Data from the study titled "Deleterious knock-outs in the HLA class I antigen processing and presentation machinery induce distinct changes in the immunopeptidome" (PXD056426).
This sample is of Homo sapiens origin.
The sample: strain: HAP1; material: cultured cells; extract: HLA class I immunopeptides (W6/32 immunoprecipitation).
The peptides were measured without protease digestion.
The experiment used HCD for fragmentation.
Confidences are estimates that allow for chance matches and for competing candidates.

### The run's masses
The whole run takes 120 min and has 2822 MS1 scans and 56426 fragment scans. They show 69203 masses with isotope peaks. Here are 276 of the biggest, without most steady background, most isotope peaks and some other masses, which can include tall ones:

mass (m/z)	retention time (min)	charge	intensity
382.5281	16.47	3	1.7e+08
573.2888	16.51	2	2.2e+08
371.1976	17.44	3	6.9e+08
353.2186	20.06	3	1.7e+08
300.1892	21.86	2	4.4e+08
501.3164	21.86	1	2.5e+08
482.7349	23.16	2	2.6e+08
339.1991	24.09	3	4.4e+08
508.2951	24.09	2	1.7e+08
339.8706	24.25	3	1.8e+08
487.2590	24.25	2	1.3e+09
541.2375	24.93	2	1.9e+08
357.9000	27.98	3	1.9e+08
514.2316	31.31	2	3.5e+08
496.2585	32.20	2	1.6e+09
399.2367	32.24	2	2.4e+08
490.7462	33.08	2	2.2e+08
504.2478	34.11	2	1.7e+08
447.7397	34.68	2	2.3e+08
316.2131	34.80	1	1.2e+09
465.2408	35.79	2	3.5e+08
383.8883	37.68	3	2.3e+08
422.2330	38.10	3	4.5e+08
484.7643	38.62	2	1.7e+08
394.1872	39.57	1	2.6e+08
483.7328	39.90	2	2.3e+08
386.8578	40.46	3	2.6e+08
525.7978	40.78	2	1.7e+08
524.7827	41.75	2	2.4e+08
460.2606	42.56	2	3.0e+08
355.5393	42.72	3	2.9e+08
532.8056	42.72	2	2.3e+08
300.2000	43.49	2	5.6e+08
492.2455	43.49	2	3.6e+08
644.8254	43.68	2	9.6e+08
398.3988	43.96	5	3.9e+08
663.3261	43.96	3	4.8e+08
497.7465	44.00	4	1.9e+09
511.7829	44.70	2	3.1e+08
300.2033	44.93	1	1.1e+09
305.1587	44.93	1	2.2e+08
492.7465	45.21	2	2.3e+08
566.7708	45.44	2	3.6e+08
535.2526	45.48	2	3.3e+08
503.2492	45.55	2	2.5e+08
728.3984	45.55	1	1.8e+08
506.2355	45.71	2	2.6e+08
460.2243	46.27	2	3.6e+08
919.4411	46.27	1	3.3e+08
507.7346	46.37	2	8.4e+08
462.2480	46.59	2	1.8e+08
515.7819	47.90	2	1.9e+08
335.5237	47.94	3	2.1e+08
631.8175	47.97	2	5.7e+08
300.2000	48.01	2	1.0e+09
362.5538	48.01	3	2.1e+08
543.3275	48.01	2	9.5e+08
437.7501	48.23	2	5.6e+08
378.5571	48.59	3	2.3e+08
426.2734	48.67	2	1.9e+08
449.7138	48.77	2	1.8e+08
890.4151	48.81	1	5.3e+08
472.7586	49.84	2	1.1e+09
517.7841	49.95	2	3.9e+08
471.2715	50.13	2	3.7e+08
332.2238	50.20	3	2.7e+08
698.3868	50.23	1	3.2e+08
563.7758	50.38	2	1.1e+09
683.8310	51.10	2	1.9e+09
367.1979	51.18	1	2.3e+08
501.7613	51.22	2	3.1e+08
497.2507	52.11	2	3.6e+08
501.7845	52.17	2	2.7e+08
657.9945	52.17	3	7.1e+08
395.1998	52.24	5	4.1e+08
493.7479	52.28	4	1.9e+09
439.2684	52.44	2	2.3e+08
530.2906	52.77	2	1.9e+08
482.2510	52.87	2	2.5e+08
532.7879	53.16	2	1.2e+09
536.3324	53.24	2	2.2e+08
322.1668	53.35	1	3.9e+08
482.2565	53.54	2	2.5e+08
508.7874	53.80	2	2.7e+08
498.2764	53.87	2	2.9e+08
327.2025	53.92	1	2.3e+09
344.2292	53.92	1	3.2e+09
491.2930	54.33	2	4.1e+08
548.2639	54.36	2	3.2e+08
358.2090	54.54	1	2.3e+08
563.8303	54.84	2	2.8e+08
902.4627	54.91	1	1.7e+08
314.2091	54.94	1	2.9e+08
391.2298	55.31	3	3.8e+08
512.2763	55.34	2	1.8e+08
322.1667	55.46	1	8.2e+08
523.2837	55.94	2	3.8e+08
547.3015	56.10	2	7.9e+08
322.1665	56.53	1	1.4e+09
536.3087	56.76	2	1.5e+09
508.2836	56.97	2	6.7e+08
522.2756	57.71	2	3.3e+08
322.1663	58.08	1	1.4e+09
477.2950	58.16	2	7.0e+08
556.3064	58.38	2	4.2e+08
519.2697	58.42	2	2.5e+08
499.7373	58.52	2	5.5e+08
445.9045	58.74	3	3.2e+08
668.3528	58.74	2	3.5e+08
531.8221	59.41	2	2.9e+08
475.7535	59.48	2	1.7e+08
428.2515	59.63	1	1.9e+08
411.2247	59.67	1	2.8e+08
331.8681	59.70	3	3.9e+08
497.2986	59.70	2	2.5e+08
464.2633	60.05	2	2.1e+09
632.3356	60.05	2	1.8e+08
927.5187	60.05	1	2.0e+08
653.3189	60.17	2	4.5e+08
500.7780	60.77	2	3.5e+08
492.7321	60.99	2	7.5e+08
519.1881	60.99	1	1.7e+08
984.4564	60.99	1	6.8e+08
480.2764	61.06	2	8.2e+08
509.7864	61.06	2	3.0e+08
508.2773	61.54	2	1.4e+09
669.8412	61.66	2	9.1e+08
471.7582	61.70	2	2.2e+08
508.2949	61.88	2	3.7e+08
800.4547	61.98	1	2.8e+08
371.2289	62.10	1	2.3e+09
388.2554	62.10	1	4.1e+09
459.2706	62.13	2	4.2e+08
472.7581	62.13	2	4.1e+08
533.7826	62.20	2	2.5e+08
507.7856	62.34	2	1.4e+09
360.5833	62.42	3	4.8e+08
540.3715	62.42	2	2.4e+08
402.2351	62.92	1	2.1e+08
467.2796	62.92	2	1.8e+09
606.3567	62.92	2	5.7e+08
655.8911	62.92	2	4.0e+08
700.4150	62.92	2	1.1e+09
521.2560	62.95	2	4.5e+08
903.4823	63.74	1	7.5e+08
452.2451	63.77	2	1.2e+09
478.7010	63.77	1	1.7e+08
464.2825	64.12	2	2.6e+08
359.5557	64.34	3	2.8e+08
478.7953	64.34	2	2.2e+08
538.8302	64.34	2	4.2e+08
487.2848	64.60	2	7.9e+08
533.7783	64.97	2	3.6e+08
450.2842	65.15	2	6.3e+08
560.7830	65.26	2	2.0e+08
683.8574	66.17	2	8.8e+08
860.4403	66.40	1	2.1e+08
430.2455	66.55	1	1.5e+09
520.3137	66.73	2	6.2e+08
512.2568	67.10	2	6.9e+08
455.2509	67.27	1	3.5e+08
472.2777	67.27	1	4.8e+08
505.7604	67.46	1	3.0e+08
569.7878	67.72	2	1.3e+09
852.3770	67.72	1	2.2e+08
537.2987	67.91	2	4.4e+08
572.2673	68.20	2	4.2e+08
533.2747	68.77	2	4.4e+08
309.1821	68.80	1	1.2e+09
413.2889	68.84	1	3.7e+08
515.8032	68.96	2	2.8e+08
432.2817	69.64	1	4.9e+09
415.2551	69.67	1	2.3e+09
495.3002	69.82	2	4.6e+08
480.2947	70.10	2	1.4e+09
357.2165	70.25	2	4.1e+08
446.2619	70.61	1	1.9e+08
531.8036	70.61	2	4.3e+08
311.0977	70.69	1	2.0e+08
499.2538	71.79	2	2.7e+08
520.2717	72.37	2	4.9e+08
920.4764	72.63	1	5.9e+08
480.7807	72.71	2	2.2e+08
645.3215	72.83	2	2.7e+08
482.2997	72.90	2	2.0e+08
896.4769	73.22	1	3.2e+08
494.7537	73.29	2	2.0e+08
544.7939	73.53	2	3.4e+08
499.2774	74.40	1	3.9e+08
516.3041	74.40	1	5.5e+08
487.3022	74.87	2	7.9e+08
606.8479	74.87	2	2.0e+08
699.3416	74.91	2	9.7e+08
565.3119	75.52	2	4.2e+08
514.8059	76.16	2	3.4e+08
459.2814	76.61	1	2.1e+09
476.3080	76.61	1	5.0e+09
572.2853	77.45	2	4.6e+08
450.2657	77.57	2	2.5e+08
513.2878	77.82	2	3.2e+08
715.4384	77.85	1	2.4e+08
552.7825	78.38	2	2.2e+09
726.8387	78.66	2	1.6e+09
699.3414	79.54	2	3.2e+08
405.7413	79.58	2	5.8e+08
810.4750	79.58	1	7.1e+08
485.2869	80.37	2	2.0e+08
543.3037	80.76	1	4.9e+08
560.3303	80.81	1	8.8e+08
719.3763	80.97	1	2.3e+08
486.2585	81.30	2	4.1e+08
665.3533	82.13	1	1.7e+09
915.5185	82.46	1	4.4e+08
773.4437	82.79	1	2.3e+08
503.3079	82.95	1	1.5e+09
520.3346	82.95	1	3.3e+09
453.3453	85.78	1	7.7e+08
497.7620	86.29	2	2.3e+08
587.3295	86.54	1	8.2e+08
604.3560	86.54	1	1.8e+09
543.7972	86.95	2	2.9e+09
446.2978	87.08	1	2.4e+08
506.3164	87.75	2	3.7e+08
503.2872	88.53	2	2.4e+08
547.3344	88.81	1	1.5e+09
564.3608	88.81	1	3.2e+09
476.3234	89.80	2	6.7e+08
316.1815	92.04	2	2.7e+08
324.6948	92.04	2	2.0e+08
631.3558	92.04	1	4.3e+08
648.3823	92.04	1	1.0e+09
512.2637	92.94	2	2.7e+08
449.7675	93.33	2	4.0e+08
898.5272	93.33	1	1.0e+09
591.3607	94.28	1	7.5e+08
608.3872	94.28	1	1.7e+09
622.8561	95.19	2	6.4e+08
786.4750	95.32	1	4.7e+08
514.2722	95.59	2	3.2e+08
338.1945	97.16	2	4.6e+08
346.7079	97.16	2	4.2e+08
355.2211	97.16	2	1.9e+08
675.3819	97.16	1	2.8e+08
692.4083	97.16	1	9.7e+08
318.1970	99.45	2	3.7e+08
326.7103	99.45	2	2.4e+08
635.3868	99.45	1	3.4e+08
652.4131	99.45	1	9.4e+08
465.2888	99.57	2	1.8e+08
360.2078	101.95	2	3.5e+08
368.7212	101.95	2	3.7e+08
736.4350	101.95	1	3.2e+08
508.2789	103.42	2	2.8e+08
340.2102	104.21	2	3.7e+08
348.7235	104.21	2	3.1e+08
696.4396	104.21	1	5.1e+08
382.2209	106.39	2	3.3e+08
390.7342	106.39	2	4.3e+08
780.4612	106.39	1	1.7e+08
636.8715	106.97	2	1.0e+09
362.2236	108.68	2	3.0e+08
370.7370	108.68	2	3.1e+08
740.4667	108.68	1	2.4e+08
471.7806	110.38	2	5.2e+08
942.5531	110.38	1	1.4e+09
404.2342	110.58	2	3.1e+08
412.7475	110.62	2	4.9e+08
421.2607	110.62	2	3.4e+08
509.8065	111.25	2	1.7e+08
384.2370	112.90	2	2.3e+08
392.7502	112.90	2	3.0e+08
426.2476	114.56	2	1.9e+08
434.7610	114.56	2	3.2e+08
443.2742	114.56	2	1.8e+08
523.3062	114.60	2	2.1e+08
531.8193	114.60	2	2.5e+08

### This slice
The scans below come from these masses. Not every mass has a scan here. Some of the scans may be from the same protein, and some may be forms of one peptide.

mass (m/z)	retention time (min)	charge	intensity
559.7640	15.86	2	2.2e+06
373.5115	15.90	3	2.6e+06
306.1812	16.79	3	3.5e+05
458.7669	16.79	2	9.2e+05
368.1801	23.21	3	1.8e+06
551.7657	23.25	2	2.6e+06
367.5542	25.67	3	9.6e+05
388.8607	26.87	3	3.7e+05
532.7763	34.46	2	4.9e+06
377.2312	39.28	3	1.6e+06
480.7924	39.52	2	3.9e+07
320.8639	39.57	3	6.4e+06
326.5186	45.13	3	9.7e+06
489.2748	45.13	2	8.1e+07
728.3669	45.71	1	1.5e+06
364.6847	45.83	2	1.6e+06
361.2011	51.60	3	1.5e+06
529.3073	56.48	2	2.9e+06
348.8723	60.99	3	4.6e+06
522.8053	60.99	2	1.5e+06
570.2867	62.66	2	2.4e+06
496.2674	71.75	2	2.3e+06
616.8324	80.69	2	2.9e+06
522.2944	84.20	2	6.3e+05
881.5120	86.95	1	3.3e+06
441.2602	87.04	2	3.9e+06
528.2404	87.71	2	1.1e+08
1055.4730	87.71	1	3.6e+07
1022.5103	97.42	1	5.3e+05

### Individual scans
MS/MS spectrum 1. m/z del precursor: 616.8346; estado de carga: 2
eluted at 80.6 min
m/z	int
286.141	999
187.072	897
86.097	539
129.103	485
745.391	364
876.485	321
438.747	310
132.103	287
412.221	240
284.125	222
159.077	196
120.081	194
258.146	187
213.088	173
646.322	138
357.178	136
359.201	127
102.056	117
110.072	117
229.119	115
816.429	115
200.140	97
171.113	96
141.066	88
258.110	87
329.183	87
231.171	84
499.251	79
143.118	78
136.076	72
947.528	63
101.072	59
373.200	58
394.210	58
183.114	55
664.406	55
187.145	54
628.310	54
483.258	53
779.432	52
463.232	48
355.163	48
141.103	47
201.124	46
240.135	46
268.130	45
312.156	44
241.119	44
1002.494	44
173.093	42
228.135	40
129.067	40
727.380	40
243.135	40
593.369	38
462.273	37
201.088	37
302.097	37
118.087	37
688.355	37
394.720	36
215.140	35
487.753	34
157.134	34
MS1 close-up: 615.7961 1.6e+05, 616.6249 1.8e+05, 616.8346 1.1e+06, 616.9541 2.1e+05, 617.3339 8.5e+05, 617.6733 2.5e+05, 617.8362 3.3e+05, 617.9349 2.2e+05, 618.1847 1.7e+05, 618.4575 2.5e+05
Assigned peaks: 86.097 is L/I immonium; 102.056 is E immonium; 120.081 is F immonium; 132.103 is y1; 143.118 is int(VA-CO); 159.077 is a2; 171.113 is int(VA); 187.072 is b2; 200.140 is int(AK); 201.124 is int(EV-CO); 213.088 is int(PD); 229.119 is int(EV); 231.171 is y2; 258.146 is a3; 268.130 is b3-H2O; 284.125 is int(APD); 286.141 is b3; 329.183 is a4; 355.163 is int(APDA); 357.178 is b4; 412.221 is int(PDAK); 438.747 is y8^2+; 462.273 is int(KSFV); 499.251 is int(PDAKS); 593.369 is y5; 646.322 is int(PDAKSF); 664.406 is y6; 779.432 is y7; 876.485 is y8; 947.528 is y9; 1002.494 is b10
Leading candidate: GEVAPDAKSFVL
ID confidence: secure
Protein: Galectin-1 (LGALS1, P09382)

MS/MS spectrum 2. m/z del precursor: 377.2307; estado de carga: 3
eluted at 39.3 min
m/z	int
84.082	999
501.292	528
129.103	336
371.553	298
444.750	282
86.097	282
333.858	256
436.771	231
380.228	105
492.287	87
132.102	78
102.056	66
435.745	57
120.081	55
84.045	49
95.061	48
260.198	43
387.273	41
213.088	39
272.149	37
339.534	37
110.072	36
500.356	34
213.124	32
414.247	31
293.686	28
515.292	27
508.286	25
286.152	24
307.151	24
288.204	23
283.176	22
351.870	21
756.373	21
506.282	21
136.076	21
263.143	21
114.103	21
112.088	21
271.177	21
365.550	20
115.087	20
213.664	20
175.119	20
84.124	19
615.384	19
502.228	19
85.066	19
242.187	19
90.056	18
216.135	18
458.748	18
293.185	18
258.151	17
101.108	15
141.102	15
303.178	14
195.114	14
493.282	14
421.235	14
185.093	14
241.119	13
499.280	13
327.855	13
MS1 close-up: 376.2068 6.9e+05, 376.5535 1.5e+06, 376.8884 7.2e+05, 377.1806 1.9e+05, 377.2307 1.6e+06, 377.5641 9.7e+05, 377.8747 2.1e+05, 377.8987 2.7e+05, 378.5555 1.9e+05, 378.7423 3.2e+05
Assigned peaks: 84.045 is E-H2O immonium; 84.082 is K-NH3 immonium; 86.097 is L/I immonium; 101.108 is a1; 102.056 is E immonium; 112.088 is R-NH3 immonium; 132.102 is y1; 241.119 is b2-NH3; 258.151 is b4^2+; 271.177 is y2-NH3; 288.204 is y2; 307.151 is b5-NH3^2+; 371.553 is precursor-NH3^3+; 387.273 is y3; 436.771 is y7^2+; 492.287 is y8-H2O^2+; 500.356 is y4; 501.292 is y8^2+; 502.228 is int(ETRD); 515.292 is b4; 615.384 is y5
Leading candidate: KETRDLVRL
ID confidence: secure
Protein: Outer dynein arm-docking complex subunit 2 (ODAD2, Q5T2S8)

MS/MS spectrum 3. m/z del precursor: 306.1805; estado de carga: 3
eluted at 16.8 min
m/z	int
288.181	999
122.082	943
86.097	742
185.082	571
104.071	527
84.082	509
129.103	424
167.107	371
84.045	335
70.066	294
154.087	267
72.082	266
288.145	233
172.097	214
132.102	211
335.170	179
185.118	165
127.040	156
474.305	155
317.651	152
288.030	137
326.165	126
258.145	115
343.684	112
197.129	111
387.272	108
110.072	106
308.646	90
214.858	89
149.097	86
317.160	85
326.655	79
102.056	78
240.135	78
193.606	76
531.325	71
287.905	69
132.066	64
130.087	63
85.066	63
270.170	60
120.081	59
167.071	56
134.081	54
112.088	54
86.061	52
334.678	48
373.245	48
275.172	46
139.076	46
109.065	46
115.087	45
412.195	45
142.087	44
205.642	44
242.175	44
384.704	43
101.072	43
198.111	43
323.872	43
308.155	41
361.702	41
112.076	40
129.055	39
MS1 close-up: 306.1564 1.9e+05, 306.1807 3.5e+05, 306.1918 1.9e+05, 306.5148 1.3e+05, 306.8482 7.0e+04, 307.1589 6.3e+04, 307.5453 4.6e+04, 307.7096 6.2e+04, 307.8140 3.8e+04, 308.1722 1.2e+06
Assigned peaks: 72.082 is V immonium; 84.045 is E-H2O immonium; 84.082 is K-NH3 immonium; 86.097 is L/I immonium; 101.072 is Q immonium; 102.056 is E immonium; 112.088 is R-NH3 immonium; 132.102 is y1; 193.606 is b3^2+; 240.135 is b2-H2O; 258.145 is b2; 334.678 is b6-H2O^2+; 335.170 is b6-NH3^2+; 343.684 is b6^2+; 384.704 is b7-NH3^2+; 387.272 is y3; 474.305 is y4; 531.325 is y5
Leading candidate: KEQGSRVL
ID confidence: secure
Protein: SWI/SNF-related matrix-associated actin-dependent regulator of chromatin subfamily A member 5 (SMARCA5, O60264) (or a close relative)

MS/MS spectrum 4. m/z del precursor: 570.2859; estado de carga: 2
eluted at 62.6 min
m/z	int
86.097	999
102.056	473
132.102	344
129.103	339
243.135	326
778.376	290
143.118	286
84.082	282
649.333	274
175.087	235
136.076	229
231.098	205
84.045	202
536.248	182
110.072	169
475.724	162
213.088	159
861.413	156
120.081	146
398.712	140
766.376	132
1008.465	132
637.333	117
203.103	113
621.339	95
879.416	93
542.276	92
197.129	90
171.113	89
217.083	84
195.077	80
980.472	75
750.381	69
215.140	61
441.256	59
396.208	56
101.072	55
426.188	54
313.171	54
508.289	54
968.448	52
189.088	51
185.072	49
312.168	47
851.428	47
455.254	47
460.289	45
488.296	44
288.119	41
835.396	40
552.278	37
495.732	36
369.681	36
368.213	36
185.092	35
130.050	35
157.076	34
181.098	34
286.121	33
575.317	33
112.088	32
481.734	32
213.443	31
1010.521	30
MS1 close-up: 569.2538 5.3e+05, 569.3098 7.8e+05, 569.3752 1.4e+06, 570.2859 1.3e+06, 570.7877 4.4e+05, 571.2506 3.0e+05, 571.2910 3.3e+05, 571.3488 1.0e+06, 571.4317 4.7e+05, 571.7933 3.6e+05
Assigned peaks: 84.045 is E-H2O immonium; 86.097 is L/I immonium; 102.056 is E immonium; 112.088 is R-NH3 immonium; 132.102 is y1; 136.076 is Y immonium; 243.135 is y2-H2O; 495.732 is b8-H2O^2+; 536.248 is b4; 621.339 is a5; 649.333 is b5; 750.381 is a6; 778.376 is b6; 851.428 is a7; 861.413 is b7-H2O; 879.416 is b7; 980.472 is a8; 1008.465 is b8
Leading candidate: RESYIETEL
ID confidence: secure
Protein: Clathrin heavy chain 2 (CLTCL1, P53675)

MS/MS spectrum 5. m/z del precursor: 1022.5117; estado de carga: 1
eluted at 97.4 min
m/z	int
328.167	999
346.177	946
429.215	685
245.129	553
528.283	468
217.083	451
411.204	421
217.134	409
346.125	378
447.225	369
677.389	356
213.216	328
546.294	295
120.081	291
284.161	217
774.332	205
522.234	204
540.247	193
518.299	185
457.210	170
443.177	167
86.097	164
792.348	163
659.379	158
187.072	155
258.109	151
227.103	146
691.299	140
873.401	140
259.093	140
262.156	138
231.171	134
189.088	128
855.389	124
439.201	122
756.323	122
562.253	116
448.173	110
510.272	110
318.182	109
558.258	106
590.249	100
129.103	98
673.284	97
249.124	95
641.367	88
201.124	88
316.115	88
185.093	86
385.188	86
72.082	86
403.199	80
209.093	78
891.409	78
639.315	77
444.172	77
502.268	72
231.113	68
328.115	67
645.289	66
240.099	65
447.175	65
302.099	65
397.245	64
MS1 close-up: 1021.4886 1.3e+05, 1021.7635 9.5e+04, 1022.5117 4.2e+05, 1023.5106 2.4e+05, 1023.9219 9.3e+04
Assigned peaks: 72.082 is V immonium; 86.097 is L/I immonium; 120.081 is F immonium; 189.088 is a2; 217.083 is b2; 231.171 is y2; 328.167 is int(PFT-H2O); 346.125 is b3; 346.177 is int(PFT); 443.177 is b4; 447.225 is int(PFTT); 546.294 is int(PFTTV); 562.253 is a5; 590.249 is b5; 659.379 is y6-H2O; 673.284 is b6-H2O; 677.389 is y6; 691.299 is b6; 774.332 is b7-H2O; 792.348 is b7; 873.401 is b8-H2O; 891.409 is b8
Leading candidate: SEEPFTTVL
ID confidence: secure
Protein: Death domain-associated protein 6 (DAXX, Q9UER7)

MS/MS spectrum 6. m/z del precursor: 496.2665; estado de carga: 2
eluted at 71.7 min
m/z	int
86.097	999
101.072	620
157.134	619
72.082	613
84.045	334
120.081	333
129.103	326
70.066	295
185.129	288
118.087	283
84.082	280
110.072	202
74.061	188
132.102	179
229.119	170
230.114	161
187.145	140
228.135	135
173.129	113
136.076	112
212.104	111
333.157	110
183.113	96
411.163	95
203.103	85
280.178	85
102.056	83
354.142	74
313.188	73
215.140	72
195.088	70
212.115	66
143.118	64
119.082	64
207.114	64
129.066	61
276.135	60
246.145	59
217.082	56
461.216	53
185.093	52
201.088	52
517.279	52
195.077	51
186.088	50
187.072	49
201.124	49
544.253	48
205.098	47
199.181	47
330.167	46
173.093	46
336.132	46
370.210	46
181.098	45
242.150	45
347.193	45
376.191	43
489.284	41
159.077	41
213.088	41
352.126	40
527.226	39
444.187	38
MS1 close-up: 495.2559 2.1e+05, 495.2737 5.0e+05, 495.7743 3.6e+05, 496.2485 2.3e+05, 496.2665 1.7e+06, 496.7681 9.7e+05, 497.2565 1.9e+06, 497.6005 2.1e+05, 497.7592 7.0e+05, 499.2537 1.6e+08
Assigned peaks: 72.082 is V immonium; 74.061 is T immonium; 84.045 is Q-NH3 immonium; 86.097 is L/I immonium; 101.072 is Q immonium; 118.087 is y1; 120.081 is F immonium; 157.134 is a2; 185.129 is b2; 186.088 is int(QG); 205.098 is int(GF); 212.104 is int(QT-H2O); 228.135 is y2-H2O; 229.119 is y2-NH3; 230.114 is int(QT); 242.150 is int(LQ); 246.145 is y2; 276.135 is int(FQ); 313.188 is b3; 330.167 is y3-NH3; 333.157 is int(QGF); 347.193 is y3; 370.210 is b4; 461.216 is int(QGFQ); 489.284 is a5; 517.279 is b5
Leading candidate: ALQGFQTQV
ID confidence: secure
Protein: E3 ubiquitin-protein ligase TRIM47 (TRIM47, Q96LD4)

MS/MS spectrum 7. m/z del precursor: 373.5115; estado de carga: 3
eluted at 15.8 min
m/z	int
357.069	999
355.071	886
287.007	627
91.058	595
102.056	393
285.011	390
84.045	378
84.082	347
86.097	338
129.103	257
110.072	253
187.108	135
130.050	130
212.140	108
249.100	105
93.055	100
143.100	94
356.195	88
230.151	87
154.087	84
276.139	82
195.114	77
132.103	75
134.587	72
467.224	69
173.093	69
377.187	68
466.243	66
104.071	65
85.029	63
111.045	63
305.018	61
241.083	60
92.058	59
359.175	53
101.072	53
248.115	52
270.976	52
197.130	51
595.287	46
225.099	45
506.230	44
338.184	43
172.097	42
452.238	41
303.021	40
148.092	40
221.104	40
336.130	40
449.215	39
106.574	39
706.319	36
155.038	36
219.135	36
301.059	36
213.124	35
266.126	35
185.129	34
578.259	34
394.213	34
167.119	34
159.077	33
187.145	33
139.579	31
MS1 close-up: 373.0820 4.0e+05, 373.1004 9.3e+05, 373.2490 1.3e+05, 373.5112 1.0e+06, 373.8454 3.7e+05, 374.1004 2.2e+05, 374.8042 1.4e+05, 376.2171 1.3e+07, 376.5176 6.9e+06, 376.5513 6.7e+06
Assigned peaks: 84.045 is E-H2O immonium; 84.082 is K-NH3 immonium; 86.097 is L/I immonium; 101.072 is Q immonium; 102.056 is E immonium; 110.072 is H immonium; 132.103 is y1; 212.140 is b2-CH4SO; 219.135 is y2; 276.139 is b2; 338.184 is y3-H2O; 356.195 is y3; 359.175 is b3-H2O; 377.187 is b3; 466.243 is y4-H2O; 467.224 is y4-NH3; 506.230 is b4; 595.287 is y5-H2O
Leading candidate: KM(+15.99)TEEQHSL
ID confidence: probable
Protein: Intraflagellar transport protein 74 homolog (IFT74, Q96LB3)

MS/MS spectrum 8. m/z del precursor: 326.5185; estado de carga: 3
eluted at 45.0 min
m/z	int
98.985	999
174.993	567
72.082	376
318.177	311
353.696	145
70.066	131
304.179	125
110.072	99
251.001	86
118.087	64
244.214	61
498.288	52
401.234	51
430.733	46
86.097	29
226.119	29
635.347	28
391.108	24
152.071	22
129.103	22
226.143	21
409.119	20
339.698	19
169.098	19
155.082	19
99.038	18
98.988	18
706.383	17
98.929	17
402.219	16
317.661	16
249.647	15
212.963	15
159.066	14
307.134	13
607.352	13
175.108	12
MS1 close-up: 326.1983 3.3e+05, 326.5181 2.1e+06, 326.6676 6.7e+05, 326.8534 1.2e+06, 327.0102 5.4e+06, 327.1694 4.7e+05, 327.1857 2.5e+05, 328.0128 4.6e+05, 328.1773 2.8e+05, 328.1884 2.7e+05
Assigned peaks: 70.066 is P immonium; 72.082 is V immonium; 86.097 is L/I immonium; 110.072 is H immonium; 118.087 is y1; 175.108 is y2; 226.119 is int(APG); 249.647 is b4^2+; 318.177 is b5^2+; 353.696 is b6^2+; 401.234 is b3; 402.219 is b7^2+; 430.733 is b8^2+; 498.288 is b4; 607.352 is a5; 635.347 is b5; 706.383 is b6
Leading candidate: RMLPHAPGV
ID confidence: secure
Protein: Histone deacetylase 1 (HDAC1, Q13547) (or a close relative)

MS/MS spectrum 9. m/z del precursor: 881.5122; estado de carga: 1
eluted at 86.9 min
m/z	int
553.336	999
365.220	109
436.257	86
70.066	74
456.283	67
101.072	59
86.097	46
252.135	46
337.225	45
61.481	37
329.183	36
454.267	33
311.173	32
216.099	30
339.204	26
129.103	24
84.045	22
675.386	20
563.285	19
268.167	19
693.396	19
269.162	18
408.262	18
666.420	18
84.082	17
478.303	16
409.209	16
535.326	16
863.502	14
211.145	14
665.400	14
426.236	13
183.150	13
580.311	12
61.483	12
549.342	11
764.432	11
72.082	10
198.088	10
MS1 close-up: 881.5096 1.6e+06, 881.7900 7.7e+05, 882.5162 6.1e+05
Assigned peaks: 70.066 is P immonium; 72.082 is V immonium; 84.045 is Q-NH3 immonium; 86.097 is L/I immonium; 101.072 is a1; 183.150 is int(LP-CO); 211.145 is int(LP); 216.099 is b2; 252.135 is int(PPG); 268.167 is int(PGL); 329.183 is b3; 339.204 is int(PGLA); 365.220 is int(LPPG); 409.209 is b4-NH3; 426.236 is b4; 436.257 is int(PPGLA); 456.283 is y5; 553.336 is y6; 563.285 is b6-NH3; 580.311 is b6; 665.400 is a7; 666.420 is y7; 675.386 is b7-H2O; 693.396 is b7; 764.432 is b8; 863.502 is precursor-H2O
Leading candidate: QSLPPGLAV
ID confidence: secure
Protein: Large ribosomal subunit protein eL38 (RPL38, P63173)

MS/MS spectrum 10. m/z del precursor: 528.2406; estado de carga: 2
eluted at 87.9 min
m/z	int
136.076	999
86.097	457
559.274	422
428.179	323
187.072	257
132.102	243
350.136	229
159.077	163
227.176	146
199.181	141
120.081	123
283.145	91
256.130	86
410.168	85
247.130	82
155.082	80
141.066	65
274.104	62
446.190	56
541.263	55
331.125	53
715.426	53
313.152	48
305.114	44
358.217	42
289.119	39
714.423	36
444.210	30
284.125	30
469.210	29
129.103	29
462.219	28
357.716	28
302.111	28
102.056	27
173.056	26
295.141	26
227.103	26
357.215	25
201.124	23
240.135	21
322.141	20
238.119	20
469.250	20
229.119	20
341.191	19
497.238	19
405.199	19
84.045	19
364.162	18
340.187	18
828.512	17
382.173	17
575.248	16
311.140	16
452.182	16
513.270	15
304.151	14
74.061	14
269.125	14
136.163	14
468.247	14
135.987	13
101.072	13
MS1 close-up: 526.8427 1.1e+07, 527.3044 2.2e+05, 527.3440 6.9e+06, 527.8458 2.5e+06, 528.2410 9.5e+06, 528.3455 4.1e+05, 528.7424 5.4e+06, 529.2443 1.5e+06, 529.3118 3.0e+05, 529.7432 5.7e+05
Assigned peaks: 74.061 is T immonium; 84.045 is E-H2O immonium; 86.097 is L/I immonium; 102.056 is E immonium; 120.081 is F immonium; 132.102 is y1; 136.076 is Y immonium; 155.082 is int(PG); 159.077 is a2; 173.056 is int(GD); 187.072 is b2; 229.119 is y2-H2O; 238.119 is int(PGT-H2O); 247.130 is y2; 256.130 is int(PGT); 274.104 is int(TGD); 283.145 is int(YF-CO); 304.151 is y3; 311.140 is int(YF); 313.152 is int(PGTG); 322.141 is a3; 331.125 is int(GTGD); 350.136 is b3; 405.199 is y4; 428.179 is int(PGTGD); 444.210 is y5-H2O; 462.219 is y5; 541.263 is y6-H2O; 559.274 is y6
Leading candidate: GEYFPGTGDL
ID confidence: secure
Protein: Histone deacetylase 1 (HDAC1, Q13547) (or a close relative)

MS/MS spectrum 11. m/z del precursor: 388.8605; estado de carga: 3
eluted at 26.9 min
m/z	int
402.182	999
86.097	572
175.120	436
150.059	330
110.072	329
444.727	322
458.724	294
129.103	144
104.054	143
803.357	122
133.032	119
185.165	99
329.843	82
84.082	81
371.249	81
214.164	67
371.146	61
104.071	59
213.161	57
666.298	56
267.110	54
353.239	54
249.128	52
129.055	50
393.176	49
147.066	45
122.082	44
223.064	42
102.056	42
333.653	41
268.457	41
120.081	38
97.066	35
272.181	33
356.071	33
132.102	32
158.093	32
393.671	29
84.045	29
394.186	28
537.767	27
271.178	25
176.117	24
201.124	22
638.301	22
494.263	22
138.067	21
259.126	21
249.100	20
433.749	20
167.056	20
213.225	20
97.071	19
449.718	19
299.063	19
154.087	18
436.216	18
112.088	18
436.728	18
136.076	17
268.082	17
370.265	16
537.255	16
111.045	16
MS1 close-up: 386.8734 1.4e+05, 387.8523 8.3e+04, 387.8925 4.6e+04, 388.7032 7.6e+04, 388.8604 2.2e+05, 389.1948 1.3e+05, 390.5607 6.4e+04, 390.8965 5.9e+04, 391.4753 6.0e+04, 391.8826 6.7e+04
Assigned peaks: 84.045 is E-H2O immonium; 86.097 is L/I immonium; 102.056 is E immonium; 104.054 is M immonium; 110.072 is H immonium; 112.088 is R-NH3 immonium; 150.059 is y1; 185.165 is int(LV-CO); 213.161 is int(LV); 249.100 is b2-H2O; 249.128 is y2; 267.110 is b2; 333.653 is b5^2+; 393.176 is b6-H2O^2+; 393.671 is b6-NH3^2+; 402.182 is b6^2+; 449.718 is b7-H2O^2+; 458.724 is b7^2+; 537.255 is b4; 638.301 is a5; 666.298 is b5; 803.357 is b6
Leading candidate: HENREHLVM
ID confidence: secure
Protein: Dual specificity protein kinase CLK3 (CLK3, P49761)

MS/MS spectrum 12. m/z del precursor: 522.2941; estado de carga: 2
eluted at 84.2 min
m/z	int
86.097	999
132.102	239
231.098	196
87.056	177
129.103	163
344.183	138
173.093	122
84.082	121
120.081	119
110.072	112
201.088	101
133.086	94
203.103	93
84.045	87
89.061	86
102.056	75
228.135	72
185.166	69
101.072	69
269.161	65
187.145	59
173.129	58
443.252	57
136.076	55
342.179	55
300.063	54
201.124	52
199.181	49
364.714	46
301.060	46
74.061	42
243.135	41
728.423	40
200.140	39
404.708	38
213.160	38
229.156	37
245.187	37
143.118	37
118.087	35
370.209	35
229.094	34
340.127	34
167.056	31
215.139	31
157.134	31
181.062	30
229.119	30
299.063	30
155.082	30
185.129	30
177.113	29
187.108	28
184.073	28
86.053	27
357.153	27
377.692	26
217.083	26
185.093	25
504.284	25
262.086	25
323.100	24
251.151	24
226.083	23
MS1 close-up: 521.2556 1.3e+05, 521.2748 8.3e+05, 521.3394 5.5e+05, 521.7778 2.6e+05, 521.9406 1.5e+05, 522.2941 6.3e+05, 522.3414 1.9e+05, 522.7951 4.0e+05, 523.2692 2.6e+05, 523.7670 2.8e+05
Assigned peaks: 74.061 is a1; 84.045 is E-H2O immonium; 86.097 is L/I immonium; 87.056 is N immonium; 101.072 is Q immonium; 102.056 is E immonium; 132.102 is y1; 203.103 is a2; 231.098 is b2; 245.187 is y2; 342.179 is int(VQN); 344.183 is b3; 357.153 is int(QNN); 443.252 is b4
Leading candidate: TEIVQNNLL
ID confidence: secure
Protein: DNA-directed RNA polymerase I subunit RPA1 (POLR1A, O95602)

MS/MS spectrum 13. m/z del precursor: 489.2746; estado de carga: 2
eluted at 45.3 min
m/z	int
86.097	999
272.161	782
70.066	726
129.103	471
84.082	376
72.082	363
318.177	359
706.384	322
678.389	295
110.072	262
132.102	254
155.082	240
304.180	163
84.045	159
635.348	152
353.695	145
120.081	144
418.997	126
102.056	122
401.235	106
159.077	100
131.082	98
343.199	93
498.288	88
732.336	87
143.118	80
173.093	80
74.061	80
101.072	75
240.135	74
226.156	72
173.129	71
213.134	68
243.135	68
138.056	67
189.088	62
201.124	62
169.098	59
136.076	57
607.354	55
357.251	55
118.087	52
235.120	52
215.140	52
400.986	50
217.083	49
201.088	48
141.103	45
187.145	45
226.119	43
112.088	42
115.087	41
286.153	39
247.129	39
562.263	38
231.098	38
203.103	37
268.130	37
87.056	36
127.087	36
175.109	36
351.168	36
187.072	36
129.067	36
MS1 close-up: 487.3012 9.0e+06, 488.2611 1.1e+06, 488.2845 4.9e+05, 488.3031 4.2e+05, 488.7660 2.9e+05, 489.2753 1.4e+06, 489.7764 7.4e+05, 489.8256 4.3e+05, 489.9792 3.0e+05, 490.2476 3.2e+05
Same neutral mass as scan 8, in a different charge state and at about the same time. Recurring here: scan 8's b3, b4, b5, b5^2+, b6, b6^2+, y1 and y2.
Assigned peaks: 70.066 is P immonium; 72.082 is V immonium; 86.097 is L/I immonium; 110.072 is H immonium; 112.088 is R-NH3 immonium; 118.087 is y1; 127.087 is int(PG-CO); 141.103 is int(AP-CO); 155.082 is int(PG); 169.098 is int(AP); 175.109 is y2; 226.119 is int(APG); 235.120 is int(PH); 272.161 is y3; 318.177 is b5^2+; 343.199 is y4; 353.695 is b6^2+; 401.235 is b3; 498.288 is b4; 607.354 is a5; 635.348 is b5; 678.389 is a6; 706.384 is b6
Leading candidate: RMLPHAPGV
ID confidence: secure
Protein: Histone deacetylase 1 (HDAC1, Q13547) (or a close relative)

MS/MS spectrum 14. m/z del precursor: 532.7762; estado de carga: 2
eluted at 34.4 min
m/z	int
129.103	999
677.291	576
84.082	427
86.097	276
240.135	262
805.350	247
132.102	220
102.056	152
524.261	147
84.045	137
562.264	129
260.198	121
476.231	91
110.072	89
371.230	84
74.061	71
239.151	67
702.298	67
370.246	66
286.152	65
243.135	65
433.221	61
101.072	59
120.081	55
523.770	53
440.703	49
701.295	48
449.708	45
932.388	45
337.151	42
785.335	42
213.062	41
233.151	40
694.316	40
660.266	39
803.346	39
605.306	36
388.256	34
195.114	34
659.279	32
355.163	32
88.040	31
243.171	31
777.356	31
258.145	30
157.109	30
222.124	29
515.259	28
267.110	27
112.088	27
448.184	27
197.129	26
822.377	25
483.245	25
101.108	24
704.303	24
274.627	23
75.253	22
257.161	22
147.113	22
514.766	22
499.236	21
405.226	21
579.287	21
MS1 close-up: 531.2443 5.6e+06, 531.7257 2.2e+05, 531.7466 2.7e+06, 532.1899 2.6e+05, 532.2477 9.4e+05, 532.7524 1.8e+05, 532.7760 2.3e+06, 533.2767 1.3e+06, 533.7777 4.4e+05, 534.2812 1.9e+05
Assigned peaks: 84.045 is E-H2O immonium; 84.082 is K-NH3 immonium; 86.097 is L/I immonium; 88.040 is D immonium; 101.072 is Q immonium; 101.108 is K immonium; 102.056 is E immonium; 112.088 is R-NH3 immonium; 120.081 is F immonium; 132.102 is y1; 243.171 is y2-NH3; 260.198 is y2; 286.152 is b2; 370.246 is y3-H2O; 371.230 is y3-NH3; 388.256 is y3; 405.226 is a3; 433.221 is b3; 523.770 is precursor-H2O^2+; 524.261 is precursor-NH3^2+; 562.264 is b4; 659.279 is b5-H2O; 660.266 is b5-NH3; 677.291 is b5; 777.356 is a6; 805.350 is b6
Leading candidate: REFEDQKL
ID confidence: secure
Protein: tRNA N(3)-cytidine methyltransferase METTL6 (METTL6, Q8TCB7)

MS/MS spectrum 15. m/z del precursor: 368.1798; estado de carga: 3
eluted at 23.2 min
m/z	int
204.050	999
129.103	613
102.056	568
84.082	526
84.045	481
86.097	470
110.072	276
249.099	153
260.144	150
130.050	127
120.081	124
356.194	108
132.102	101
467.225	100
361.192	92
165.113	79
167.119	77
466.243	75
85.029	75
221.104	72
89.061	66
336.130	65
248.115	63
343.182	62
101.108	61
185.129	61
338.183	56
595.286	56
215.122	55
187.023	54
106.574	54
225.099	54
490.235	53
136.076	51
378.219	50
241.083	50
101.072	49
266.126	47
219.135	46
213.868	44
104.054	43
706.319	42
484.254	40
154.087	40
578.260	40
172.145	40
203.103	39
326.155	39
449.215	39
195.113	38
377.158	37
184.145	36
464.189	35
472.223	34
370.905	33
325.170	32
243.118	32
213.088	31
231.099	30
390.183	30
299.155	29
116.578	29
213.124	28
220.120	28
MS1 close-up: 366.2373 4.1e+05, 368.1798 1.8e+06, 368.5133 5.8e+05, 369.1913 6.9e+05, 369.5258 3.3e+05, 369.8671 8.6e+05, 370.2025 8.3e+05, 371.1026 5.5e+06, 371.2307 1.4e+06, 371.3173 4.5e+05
Relative to scan 7, the neutral mass is about 16.00 Da lighter. Recurring here: scan 7's y1, y2 and y3. Shifted by that mass: that scan's b2 to 260.144, b3 to 361.192, b4 to 490.235.
Assigned peaks: 84.045 is E-H2O immonium; 84.082 is K-NH3 immonium; 86.097 is L/I immonium; 101.072 is Q immonium; 101.108 is a1; 102.056 is E immonium; 104.054 is M immonium; 110.072 is H immonium; 132.102 is y1; 219.135 is y2; 243.118 is b2-NH3; 260.144 is b2; 338.183 is y3-H2O; 343.182 is b3-H2O; 356.194 is y3; 361.192 is b3; 466.243 is y4-H2O; 467.225 is y4-NH3; 472.223 is b4-H2O; 484.254 is y4; 490.235 is b4; 595.286 is y5-H2O
Leading candidate: KMTEEQHSL
ID confidence: secure
Protein: Intraflagellar transport protein 74 homolog (IFT74, Q96LB3)

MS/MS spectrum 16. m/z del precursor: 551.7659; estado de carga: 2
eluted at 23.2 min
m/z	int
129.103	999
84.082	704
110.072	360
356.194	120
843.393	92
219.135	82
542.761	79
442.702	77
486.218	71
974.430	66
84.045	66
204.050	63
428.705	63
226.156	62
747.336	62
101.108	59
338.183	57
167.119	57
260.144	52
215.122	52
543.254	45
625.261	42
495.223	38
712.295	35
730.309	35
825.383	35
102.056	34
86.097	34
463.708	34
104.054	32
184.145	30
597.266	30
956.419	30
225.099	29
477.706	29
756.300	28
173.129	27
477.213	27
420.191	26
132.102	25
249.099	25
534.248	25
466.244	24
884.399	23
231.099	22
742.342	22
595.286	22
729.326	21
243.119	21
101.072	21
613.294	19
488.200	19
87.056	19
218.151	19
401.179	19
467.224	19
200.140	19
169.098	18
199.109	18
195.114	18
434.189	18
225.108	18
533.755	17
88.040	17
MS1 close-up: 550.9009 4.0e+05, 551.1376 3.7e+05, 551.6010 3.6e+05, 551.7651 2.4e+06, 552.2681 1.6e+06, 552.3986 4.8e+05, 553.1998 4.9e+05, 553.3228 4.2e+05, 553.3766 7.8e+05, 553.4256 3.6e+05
Same neutral mass as scan 15, in a different charge state and at about the same time. The peaks in common include that scan's b2, y1, y2 and y3.
Assigned peaks: 84.045 is E-H2O immonium; 84.082 is K-NH3 immonium; 86.097 is L/I immonium; 101.072 is Q immonium; 101.108 is a1; 102.056 is E immonium; 104.054 is M immonium; 110.072 is H immonium; 132.102 is y1; 219.135 is y2; 243.119 is b2-NH3; 260.144 is b2; 338.183 is y3-H2O; 356.194 is y3; 434.189 is b7-NH3^2+; 442.702 is b7^2+; 466.244 is y4-H2O; 467.224 is y4-NH3; 477.213 is b8-H2O^2+; 477.706 is b8-NH3^2+; 486.218 is b8^2+; 488.200 is int(TEEQ); 542.761 is precursor-H2O^2+; 543.254 is precursor-NH3^2+; 595.286 is y5-H2O; 613.294 is y5; 729.326 is b6-H2O; 730.309 is b6-NH3; 742.342 is y6; 747.336 is b6; 825.383 is y7-H2O; 843.393 is y7; 884.399 is b7; 956.419 is y8-H2O; 974.430 is y8
Leading candidate: KMTEEQHSL
ID confidence: secure
Protein: Intraflagellar transport protein 74 homolog (IFT74, Q96LB3)

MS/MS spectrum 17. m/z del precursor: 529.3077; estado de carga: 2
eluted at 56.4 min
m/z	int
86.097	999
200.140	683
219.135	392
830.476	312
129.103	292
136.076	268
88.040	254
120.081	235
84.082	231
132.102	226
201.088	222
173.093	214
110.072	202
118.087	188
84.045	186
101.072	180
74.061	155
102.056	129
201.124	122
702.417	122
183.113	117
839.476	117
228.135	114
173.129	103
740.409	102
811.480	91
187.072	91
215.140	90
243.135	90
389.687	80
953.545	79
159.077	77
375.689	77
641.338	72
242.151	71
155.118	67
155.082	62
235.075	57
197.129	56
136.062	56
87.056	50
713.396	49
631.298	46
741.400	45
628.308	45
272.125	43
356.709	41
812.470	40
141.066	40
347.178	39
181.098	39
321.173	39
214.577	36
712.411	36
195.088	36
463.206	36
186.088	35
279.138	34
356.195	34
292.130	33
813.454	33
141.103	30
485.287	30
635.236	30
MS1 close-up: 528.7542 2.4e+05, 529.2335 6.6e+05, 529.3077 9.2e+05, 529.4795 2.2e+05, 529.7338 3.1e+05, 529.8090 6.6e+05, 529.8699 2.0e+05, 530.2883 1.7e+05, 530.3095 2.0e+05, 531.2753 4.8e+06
Assigned peaks: 74.061 is T immonium; 84.045 is E-H2O immonium; 86.097 is L/I immonium; 87.056 is a1; 101.072 is Q immonium; 102.056 is E immonium; 118.087 is y1; 200.140 is a2; 201.124 is y2-H2O; 219.135 is y2; 228.135 is b2; 242.151 is int(LQ); 321.173 is b5^2+; 356.195 is b3; 641.338 is b5; 702.417 is y6; 712.411 is a6; 740.409 is b6; 811.480 is a7; 812.470 is y7-H2O; 813.454 is y7-NH3; 830.476 is y7; 839.476 is b7
Leading candidate: NLQERVVTV
ID confidence: secure
Protein: RNA-binding protein Nova-1 (NOVA1, P51513) (or a close relative)

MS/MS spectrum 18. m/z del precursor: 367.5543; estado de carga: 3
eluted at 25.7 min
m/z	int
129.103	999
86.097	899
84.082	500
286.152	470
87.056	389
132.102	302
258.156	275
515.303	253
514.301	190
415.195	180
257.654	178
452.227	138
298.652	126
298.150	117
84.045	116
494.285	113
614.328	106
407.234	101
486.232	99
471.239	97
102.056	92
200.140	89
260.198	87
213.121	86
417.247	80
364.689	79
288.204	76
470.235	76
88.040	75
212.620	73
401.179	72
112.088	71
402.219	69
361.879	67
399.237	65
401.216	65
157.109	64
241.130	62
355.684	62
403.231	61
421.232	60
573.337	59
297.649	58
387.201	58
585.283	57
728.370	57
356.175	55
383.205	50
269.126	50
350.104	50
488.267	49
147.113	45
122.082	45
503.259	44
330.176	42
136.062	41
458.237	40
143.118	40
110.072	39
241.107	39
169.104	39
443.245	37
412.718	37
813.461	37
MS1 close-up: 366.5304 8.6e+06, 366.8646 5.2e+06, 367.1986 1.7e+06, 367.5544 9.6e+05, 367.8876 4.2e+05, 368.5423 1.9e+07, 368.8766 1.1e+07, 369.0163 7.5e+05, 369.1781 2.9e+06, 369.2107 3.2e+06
Assigned peaks: 84.045 is E-H2O immonium; 84.082 is K-NH3 immonium; 86.097 is L/I immonium; 87.056 is N immonium; 102.056 is E immonium; 112.088 is R-NH3 immonium; 132.102 is y1; 258.156 is a2; 260.198 is y2; 269.126 is b2-NH3; 286.152 is b2; 355.684 is b6-H2O^2+; 356.175 is b6-NH3^2+; 361.879 is precursor-NH3^3+; 364.689 is b6^2+; 387.201 is a3; 412.718 is b7-NH3^2+; 415.195 is b3; 421.232 is b7^2+; 458.237 is a4; 486.232 is b4; 614.328 is b5; 728.370 is b6
Leading candidate: REEAKNIKL
ID confidence: secure
Protein: tRNA methyltransferase 10 homolog C (TRMT10C, Q7L0Y3)
Another precursor seems to contribute: REPSNPERL (3+), giving 288.204 is y2; 383.205 is b3; 417.247 is y3; 470.235 is b4; 514.301 is y4

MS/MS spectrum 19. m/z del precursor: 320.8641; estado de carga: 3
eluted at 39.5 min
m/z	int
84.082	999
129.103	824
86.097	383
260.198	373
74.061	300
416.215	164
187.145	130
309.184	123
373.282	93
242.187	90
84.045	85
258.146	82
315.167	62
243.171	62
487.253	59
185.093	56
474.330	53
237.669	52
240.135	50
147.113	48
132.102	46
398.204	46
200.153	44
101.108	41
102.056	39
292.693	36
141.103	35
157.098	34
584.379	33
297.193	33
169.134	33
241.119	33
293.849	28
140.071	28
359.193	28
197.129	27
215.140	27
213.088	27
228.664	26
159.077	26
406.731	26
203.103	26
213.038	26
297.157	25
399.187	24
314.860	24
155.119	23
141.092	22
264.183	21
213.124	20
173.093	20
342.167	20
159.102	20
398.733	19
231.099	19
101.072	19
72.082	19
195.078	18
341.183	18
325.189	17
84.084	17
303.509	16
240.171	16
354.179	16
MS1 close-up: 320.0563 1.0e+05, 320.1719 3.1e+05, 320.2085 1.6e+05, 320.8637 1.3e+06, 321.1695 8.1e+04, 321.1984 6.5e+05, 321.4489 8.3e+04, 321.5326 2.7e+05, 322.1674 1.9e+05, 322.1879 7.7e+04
Assigned peaks: 74.061 is T immonium; 84.045 is E-H2O immonium; 84.082 is K-NH3 immonium; 86.097 is L/I immonium; 101.108 is a1; 102.056 is E immonium; 132.102 is y1; 187.145 is y3^2+; 228.664 is y4-H2O^2+; 237.669 is y4^2+; 240.135 is b2-H2O; 241.119 is b2-NH3; 242.187 is y2-H2O; 243.171 is y2-NH3; 258.146 is b2; 260.198 is y2; 264.183 is y5-H2O^2+; 292.693 is y6-H2O^2+; 314.860 is precursor-H2O^3+; 341.183 is b3-H2O; 342.167 is b3-NH3; 359.193 is b3; 373.282 is y3; 398.204 is b4-H2O; 399.187 is b4-NH3; 406.731 is b8-NH3^2+; 416.215 is b4; 474.330 is y4; 487.253 is b5; 584.379 is y6-H2O
Leading candidate: KETGATIKL
ID confidence: secure
Protein: RNA-binding protein Nova-1 (NOVA1, P51513) (or a close relative)

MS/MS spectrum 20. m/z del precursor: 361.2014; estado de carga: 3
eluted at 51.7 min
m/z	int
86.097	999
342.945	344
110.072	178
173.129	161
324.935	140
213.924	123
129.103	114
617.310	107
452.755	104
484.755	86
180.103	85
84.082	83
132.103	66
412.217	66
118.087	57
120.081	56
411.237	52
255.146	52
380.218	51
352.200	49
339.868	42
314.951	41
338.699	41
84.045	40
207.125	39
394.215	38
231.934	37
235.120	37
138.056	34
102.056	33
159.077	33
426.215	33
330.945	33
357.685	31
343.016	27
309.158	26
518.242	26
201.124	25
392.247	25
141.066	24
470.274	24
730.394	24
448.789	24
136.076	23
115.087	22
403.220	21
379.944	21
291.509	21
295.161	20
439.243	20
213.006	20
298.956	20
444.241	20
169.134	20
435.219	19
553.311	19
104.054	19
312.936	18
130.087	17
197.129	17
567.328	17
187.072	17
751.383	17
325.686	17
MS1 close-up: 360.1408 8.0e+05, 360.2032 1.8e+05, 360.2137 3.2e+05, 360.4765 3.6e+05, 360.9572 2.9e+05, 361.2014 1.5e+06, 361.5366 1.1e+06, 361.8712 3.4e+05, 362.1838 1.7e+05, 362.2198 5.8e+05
Assigned peaks: none
Leading candidate: not identified

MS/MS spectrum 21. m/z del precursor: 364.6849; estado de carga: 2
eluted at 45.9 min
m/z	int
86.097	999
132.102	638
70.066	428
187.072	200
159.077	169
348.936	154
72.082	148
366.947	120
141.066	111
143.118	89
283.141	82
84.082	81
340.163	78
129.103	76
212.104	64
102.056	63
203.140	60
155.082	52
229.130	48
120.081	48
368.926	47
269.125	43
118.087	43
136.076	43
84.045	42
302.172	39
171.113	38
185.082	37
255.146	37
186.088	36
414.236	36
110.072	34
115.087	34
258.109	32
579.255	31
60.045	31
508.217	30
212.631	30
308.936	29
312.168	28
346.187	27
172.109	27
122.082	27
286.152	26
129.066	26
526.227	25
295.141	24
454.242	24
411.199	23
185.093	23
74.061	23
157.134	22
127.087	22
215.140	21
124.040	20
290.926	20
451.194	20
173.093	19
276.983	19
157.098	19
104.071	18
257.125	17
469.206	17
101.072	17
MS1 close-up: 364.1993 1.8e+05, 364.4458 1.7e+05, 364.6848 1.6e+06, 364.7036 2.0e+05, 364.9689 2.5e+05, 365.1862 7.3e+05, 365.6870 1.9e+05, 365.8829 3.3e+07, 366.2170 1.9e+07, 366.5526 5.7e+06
Assigned peaks: 70.066 is P immonium; 84.045 is E-H2O immonium; 86.097 is L/I immonium; 101.072 is int(AG-CO); 102.056 is E immonium; 127.087 is int(GP-CO); 129.066 is int(AG); 132.102 is y1; 155.082 is int(GP); 159.077 is a2; 186.088 is int(GGA); 187.072 is b2; 203.140 is y2; 212.104 is int(GPG); 258.109 is b3; 269.125 is int(GPGG); 283.141 is int(AGPG); 414.236 is y5; 451.194 is b6-H2O; 469.206 is b6; 508.217 is b7-H2O; 526.227 is b7; 579.255 is b8-H2O
Leading candidate: GEAGPGGAL
ID confidence: secure
Protein: Zinc finger protein 219 (ZNF219, Q9P2Y4)

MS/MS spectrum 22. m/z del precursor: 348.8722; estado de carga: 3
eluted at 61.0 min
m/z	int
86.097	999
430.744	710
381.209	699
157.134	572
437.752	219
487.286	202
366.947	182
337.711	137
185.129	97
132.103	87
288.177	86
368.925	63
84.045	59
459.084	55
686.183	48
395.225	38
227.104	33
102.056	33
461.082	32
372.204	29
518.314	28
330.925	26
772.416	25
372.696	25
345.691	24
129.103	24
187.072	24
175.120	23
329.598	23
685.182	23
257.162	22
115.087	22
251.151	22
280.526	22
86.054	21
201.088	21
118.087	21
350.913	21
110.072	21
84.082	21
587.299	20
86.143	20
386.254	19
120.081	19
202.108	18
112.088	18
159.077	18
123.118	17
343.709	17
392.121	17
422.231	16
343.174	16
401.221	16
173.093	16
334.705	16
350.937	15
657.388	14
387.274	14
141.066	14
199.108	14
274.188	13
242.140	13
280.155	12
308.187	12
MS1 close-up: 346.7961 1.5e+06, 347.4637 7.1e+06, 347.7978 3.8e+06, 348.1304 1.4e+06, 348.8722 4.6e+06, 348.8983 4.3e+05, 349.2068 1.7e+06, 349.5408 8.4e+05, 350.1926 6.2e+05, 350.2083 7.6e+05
Assigned peaks: 86.097 is L/I immonium; 112.088 is R-NH3 immonium; 118.087 is y1; 157.134 is a2; 159.077 is int(AD-CO); 185.129 is b2; 187.072 is int(AD); 257.162 is y2-NH3; 274.188 is y2; 337.711 is y5^2+; 343.174 is int(ADR); 387.274 is y3; 395.225 is y6^2+; 422.231 is y7-NH3^2+; 430.744 is y7^2+; 487.286 is y8^2+; 518.314 is y4; 657.388 is y5-NH3; 772.416 is y6-NH3
Leading candidate: ALADRMLRV
ID confidence: secure
Protein: Cyclin-O (CCNO, P22674)

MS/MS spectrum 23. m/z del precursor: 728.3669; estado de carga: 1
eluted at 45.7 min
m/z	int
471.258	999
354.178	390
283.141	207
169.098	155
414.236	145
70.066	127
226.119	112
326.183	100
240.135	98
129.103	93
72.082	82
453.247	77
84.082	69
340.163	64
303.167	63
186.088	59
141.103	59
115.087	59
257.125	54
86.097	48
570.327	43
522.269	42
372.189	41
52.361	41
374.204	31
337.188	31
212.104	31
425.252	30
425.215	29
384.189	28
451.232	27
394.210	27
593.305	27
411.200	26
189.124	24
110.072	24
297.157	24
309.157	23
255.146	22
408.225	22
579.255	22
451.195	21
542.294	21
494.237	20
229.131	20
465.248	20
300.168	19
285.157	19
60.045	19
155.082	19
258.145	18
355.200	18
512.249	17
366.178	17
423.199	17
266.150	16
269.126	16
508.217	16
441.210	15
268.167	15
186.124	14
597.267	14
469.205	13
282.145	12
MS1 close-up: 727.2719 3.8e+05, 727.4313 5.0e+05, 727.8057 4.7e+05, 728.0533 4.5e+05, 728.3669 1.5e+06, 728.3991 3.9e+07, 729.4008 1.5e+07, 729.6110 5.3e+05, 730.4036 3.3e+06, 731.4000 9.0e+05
Assigned peaks: 70.066 is P immonium; 86.097 is L/I immonium; 186.088 is int(GGA); 212.104 is int(GPG); 226.119 is int(AGP); 269.126 is int(GPGG); 283.141 is int(AGPG); 414.236 is y5; 441.210 is a6; 451.195 is b6-H2O; 469.205 is b6; 471.258 is y6; 508.217 is b7-H2O; 542.294 is y7; 579.255 is b8-H2O; 597.267 is b8
Leading candidate: GEAGPGGAL
ID confidence: probable
Close rivals: APGGAGTTP (outside chance)
More than one peptide fits the precursor and some of the fragments.
Protein: Zinc finger protein 219 (ZNF219, Q9P2Y4)
Another precursor seems to contribute: ASVPAGGAV (1+), giving 189.124 is y2; 258.145 is b3; 303.167 is y4; 355.200 is b4; 374.204 is y5; 570.327 is y7

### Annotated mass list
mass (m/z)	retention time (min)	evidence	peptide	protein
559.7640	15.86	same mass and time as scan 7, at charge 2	KM(+15.99)TEEQHSL	IFT74
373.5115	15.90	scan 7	KM(+15.99)TEEQHSL	IFT74
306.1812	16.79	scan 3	KEQGSRVL	SMARCA5 (or a close relative)
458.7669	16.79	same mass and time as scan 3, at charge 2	KEQGSRVL	SMARCA5 (or a close relative)
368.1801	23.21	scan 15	KMTEEQHSL	IFT74
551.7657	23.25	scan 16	KMTEEQHSL	IFT74
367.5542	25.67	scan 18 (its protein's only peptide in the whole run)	REEAKNIKL	TRMT10C (rests on one peptide)
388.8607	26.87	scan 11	HENREHLVM	CLK3
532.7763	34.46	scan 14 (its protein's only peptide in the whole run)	REFEDQKL	METTL6 (rests on one peptide)
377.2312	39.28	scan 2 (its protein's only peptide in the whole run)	KETRDLVRL	ODAD2 (rests on one peptide)
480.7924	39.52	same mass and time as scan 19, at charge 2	KETGATIKL	NOVA1 (or a close relative)
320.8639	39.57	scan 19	KETGATIKL	NOVA1 (or a close relative)
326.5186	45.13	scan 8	RMLPHAPGV	HDAC1 (or a close relative)
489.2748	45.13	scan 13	RMLPHAPGV	HDAC1 (or a close relative)
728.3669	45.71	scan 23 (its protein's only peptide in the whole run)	GEAGPGGAL	ZNF219 (rests on one peptide)
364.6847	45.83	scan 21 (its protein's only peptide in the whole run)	GEAGPGGAL	ZNF219 (rests on one peptide)
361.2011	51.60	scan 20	unknown	-
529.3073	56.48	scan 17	NLQERVVTV	NOVA1 (or a close relative)
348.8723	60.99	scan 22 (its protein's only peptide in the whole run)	ALADRMLRV	CCNO (rests on one peptide)
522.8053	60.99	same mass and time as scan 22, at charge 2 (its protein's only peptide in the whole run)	ALADRMLRV	CCNO (rests on one peptide)
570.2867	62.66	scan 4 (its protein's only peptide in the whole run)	RESYIETEL	CLTCL1 (rests on one peptide)
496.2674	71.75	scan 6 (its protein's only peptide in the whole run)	ALQGFQTQV	TRIM47 (rests on one peptide)
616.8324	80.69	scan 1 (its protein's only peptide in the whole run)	GEVAPDAKSFVL	LGALS1 (rests on one peptide)
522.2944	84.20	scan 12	TEIVQNNLL	POLR1A
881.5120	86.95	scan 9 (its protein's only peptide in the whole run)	QSLPPGLAV	RPL38 (rests on one peptide)
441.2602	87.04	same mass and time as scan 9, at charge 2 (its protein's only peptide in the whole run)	QSLPPGLAV	RPL38 (rests on one peptide)
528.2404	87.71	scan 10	GEYFPGTGDL	HDAC1 (or a close relative)
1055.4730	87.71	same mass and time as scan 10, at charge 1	GEYFPGTGDL	HDAC1 (or a close relative)
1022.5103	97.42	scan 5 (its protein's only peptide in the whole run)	SEEPFTTVL	DAXX (rests on one peptide)

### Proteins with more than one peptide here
- Scans 8, 10 and 13: 2 peptides of Histone deacetylase 1 (HDAC1, Q13547). These scans cover residues 202-211 and 371-379 of its 482 residues. Each could also come from a close relative.
- Scans 17 and 19: 2 peptides of RNA-binding protein Nova-1 (NOVA1, P51513). These scans cover residues 77-85 and 215-223 of its 507 residues. Each could also come from a close relative.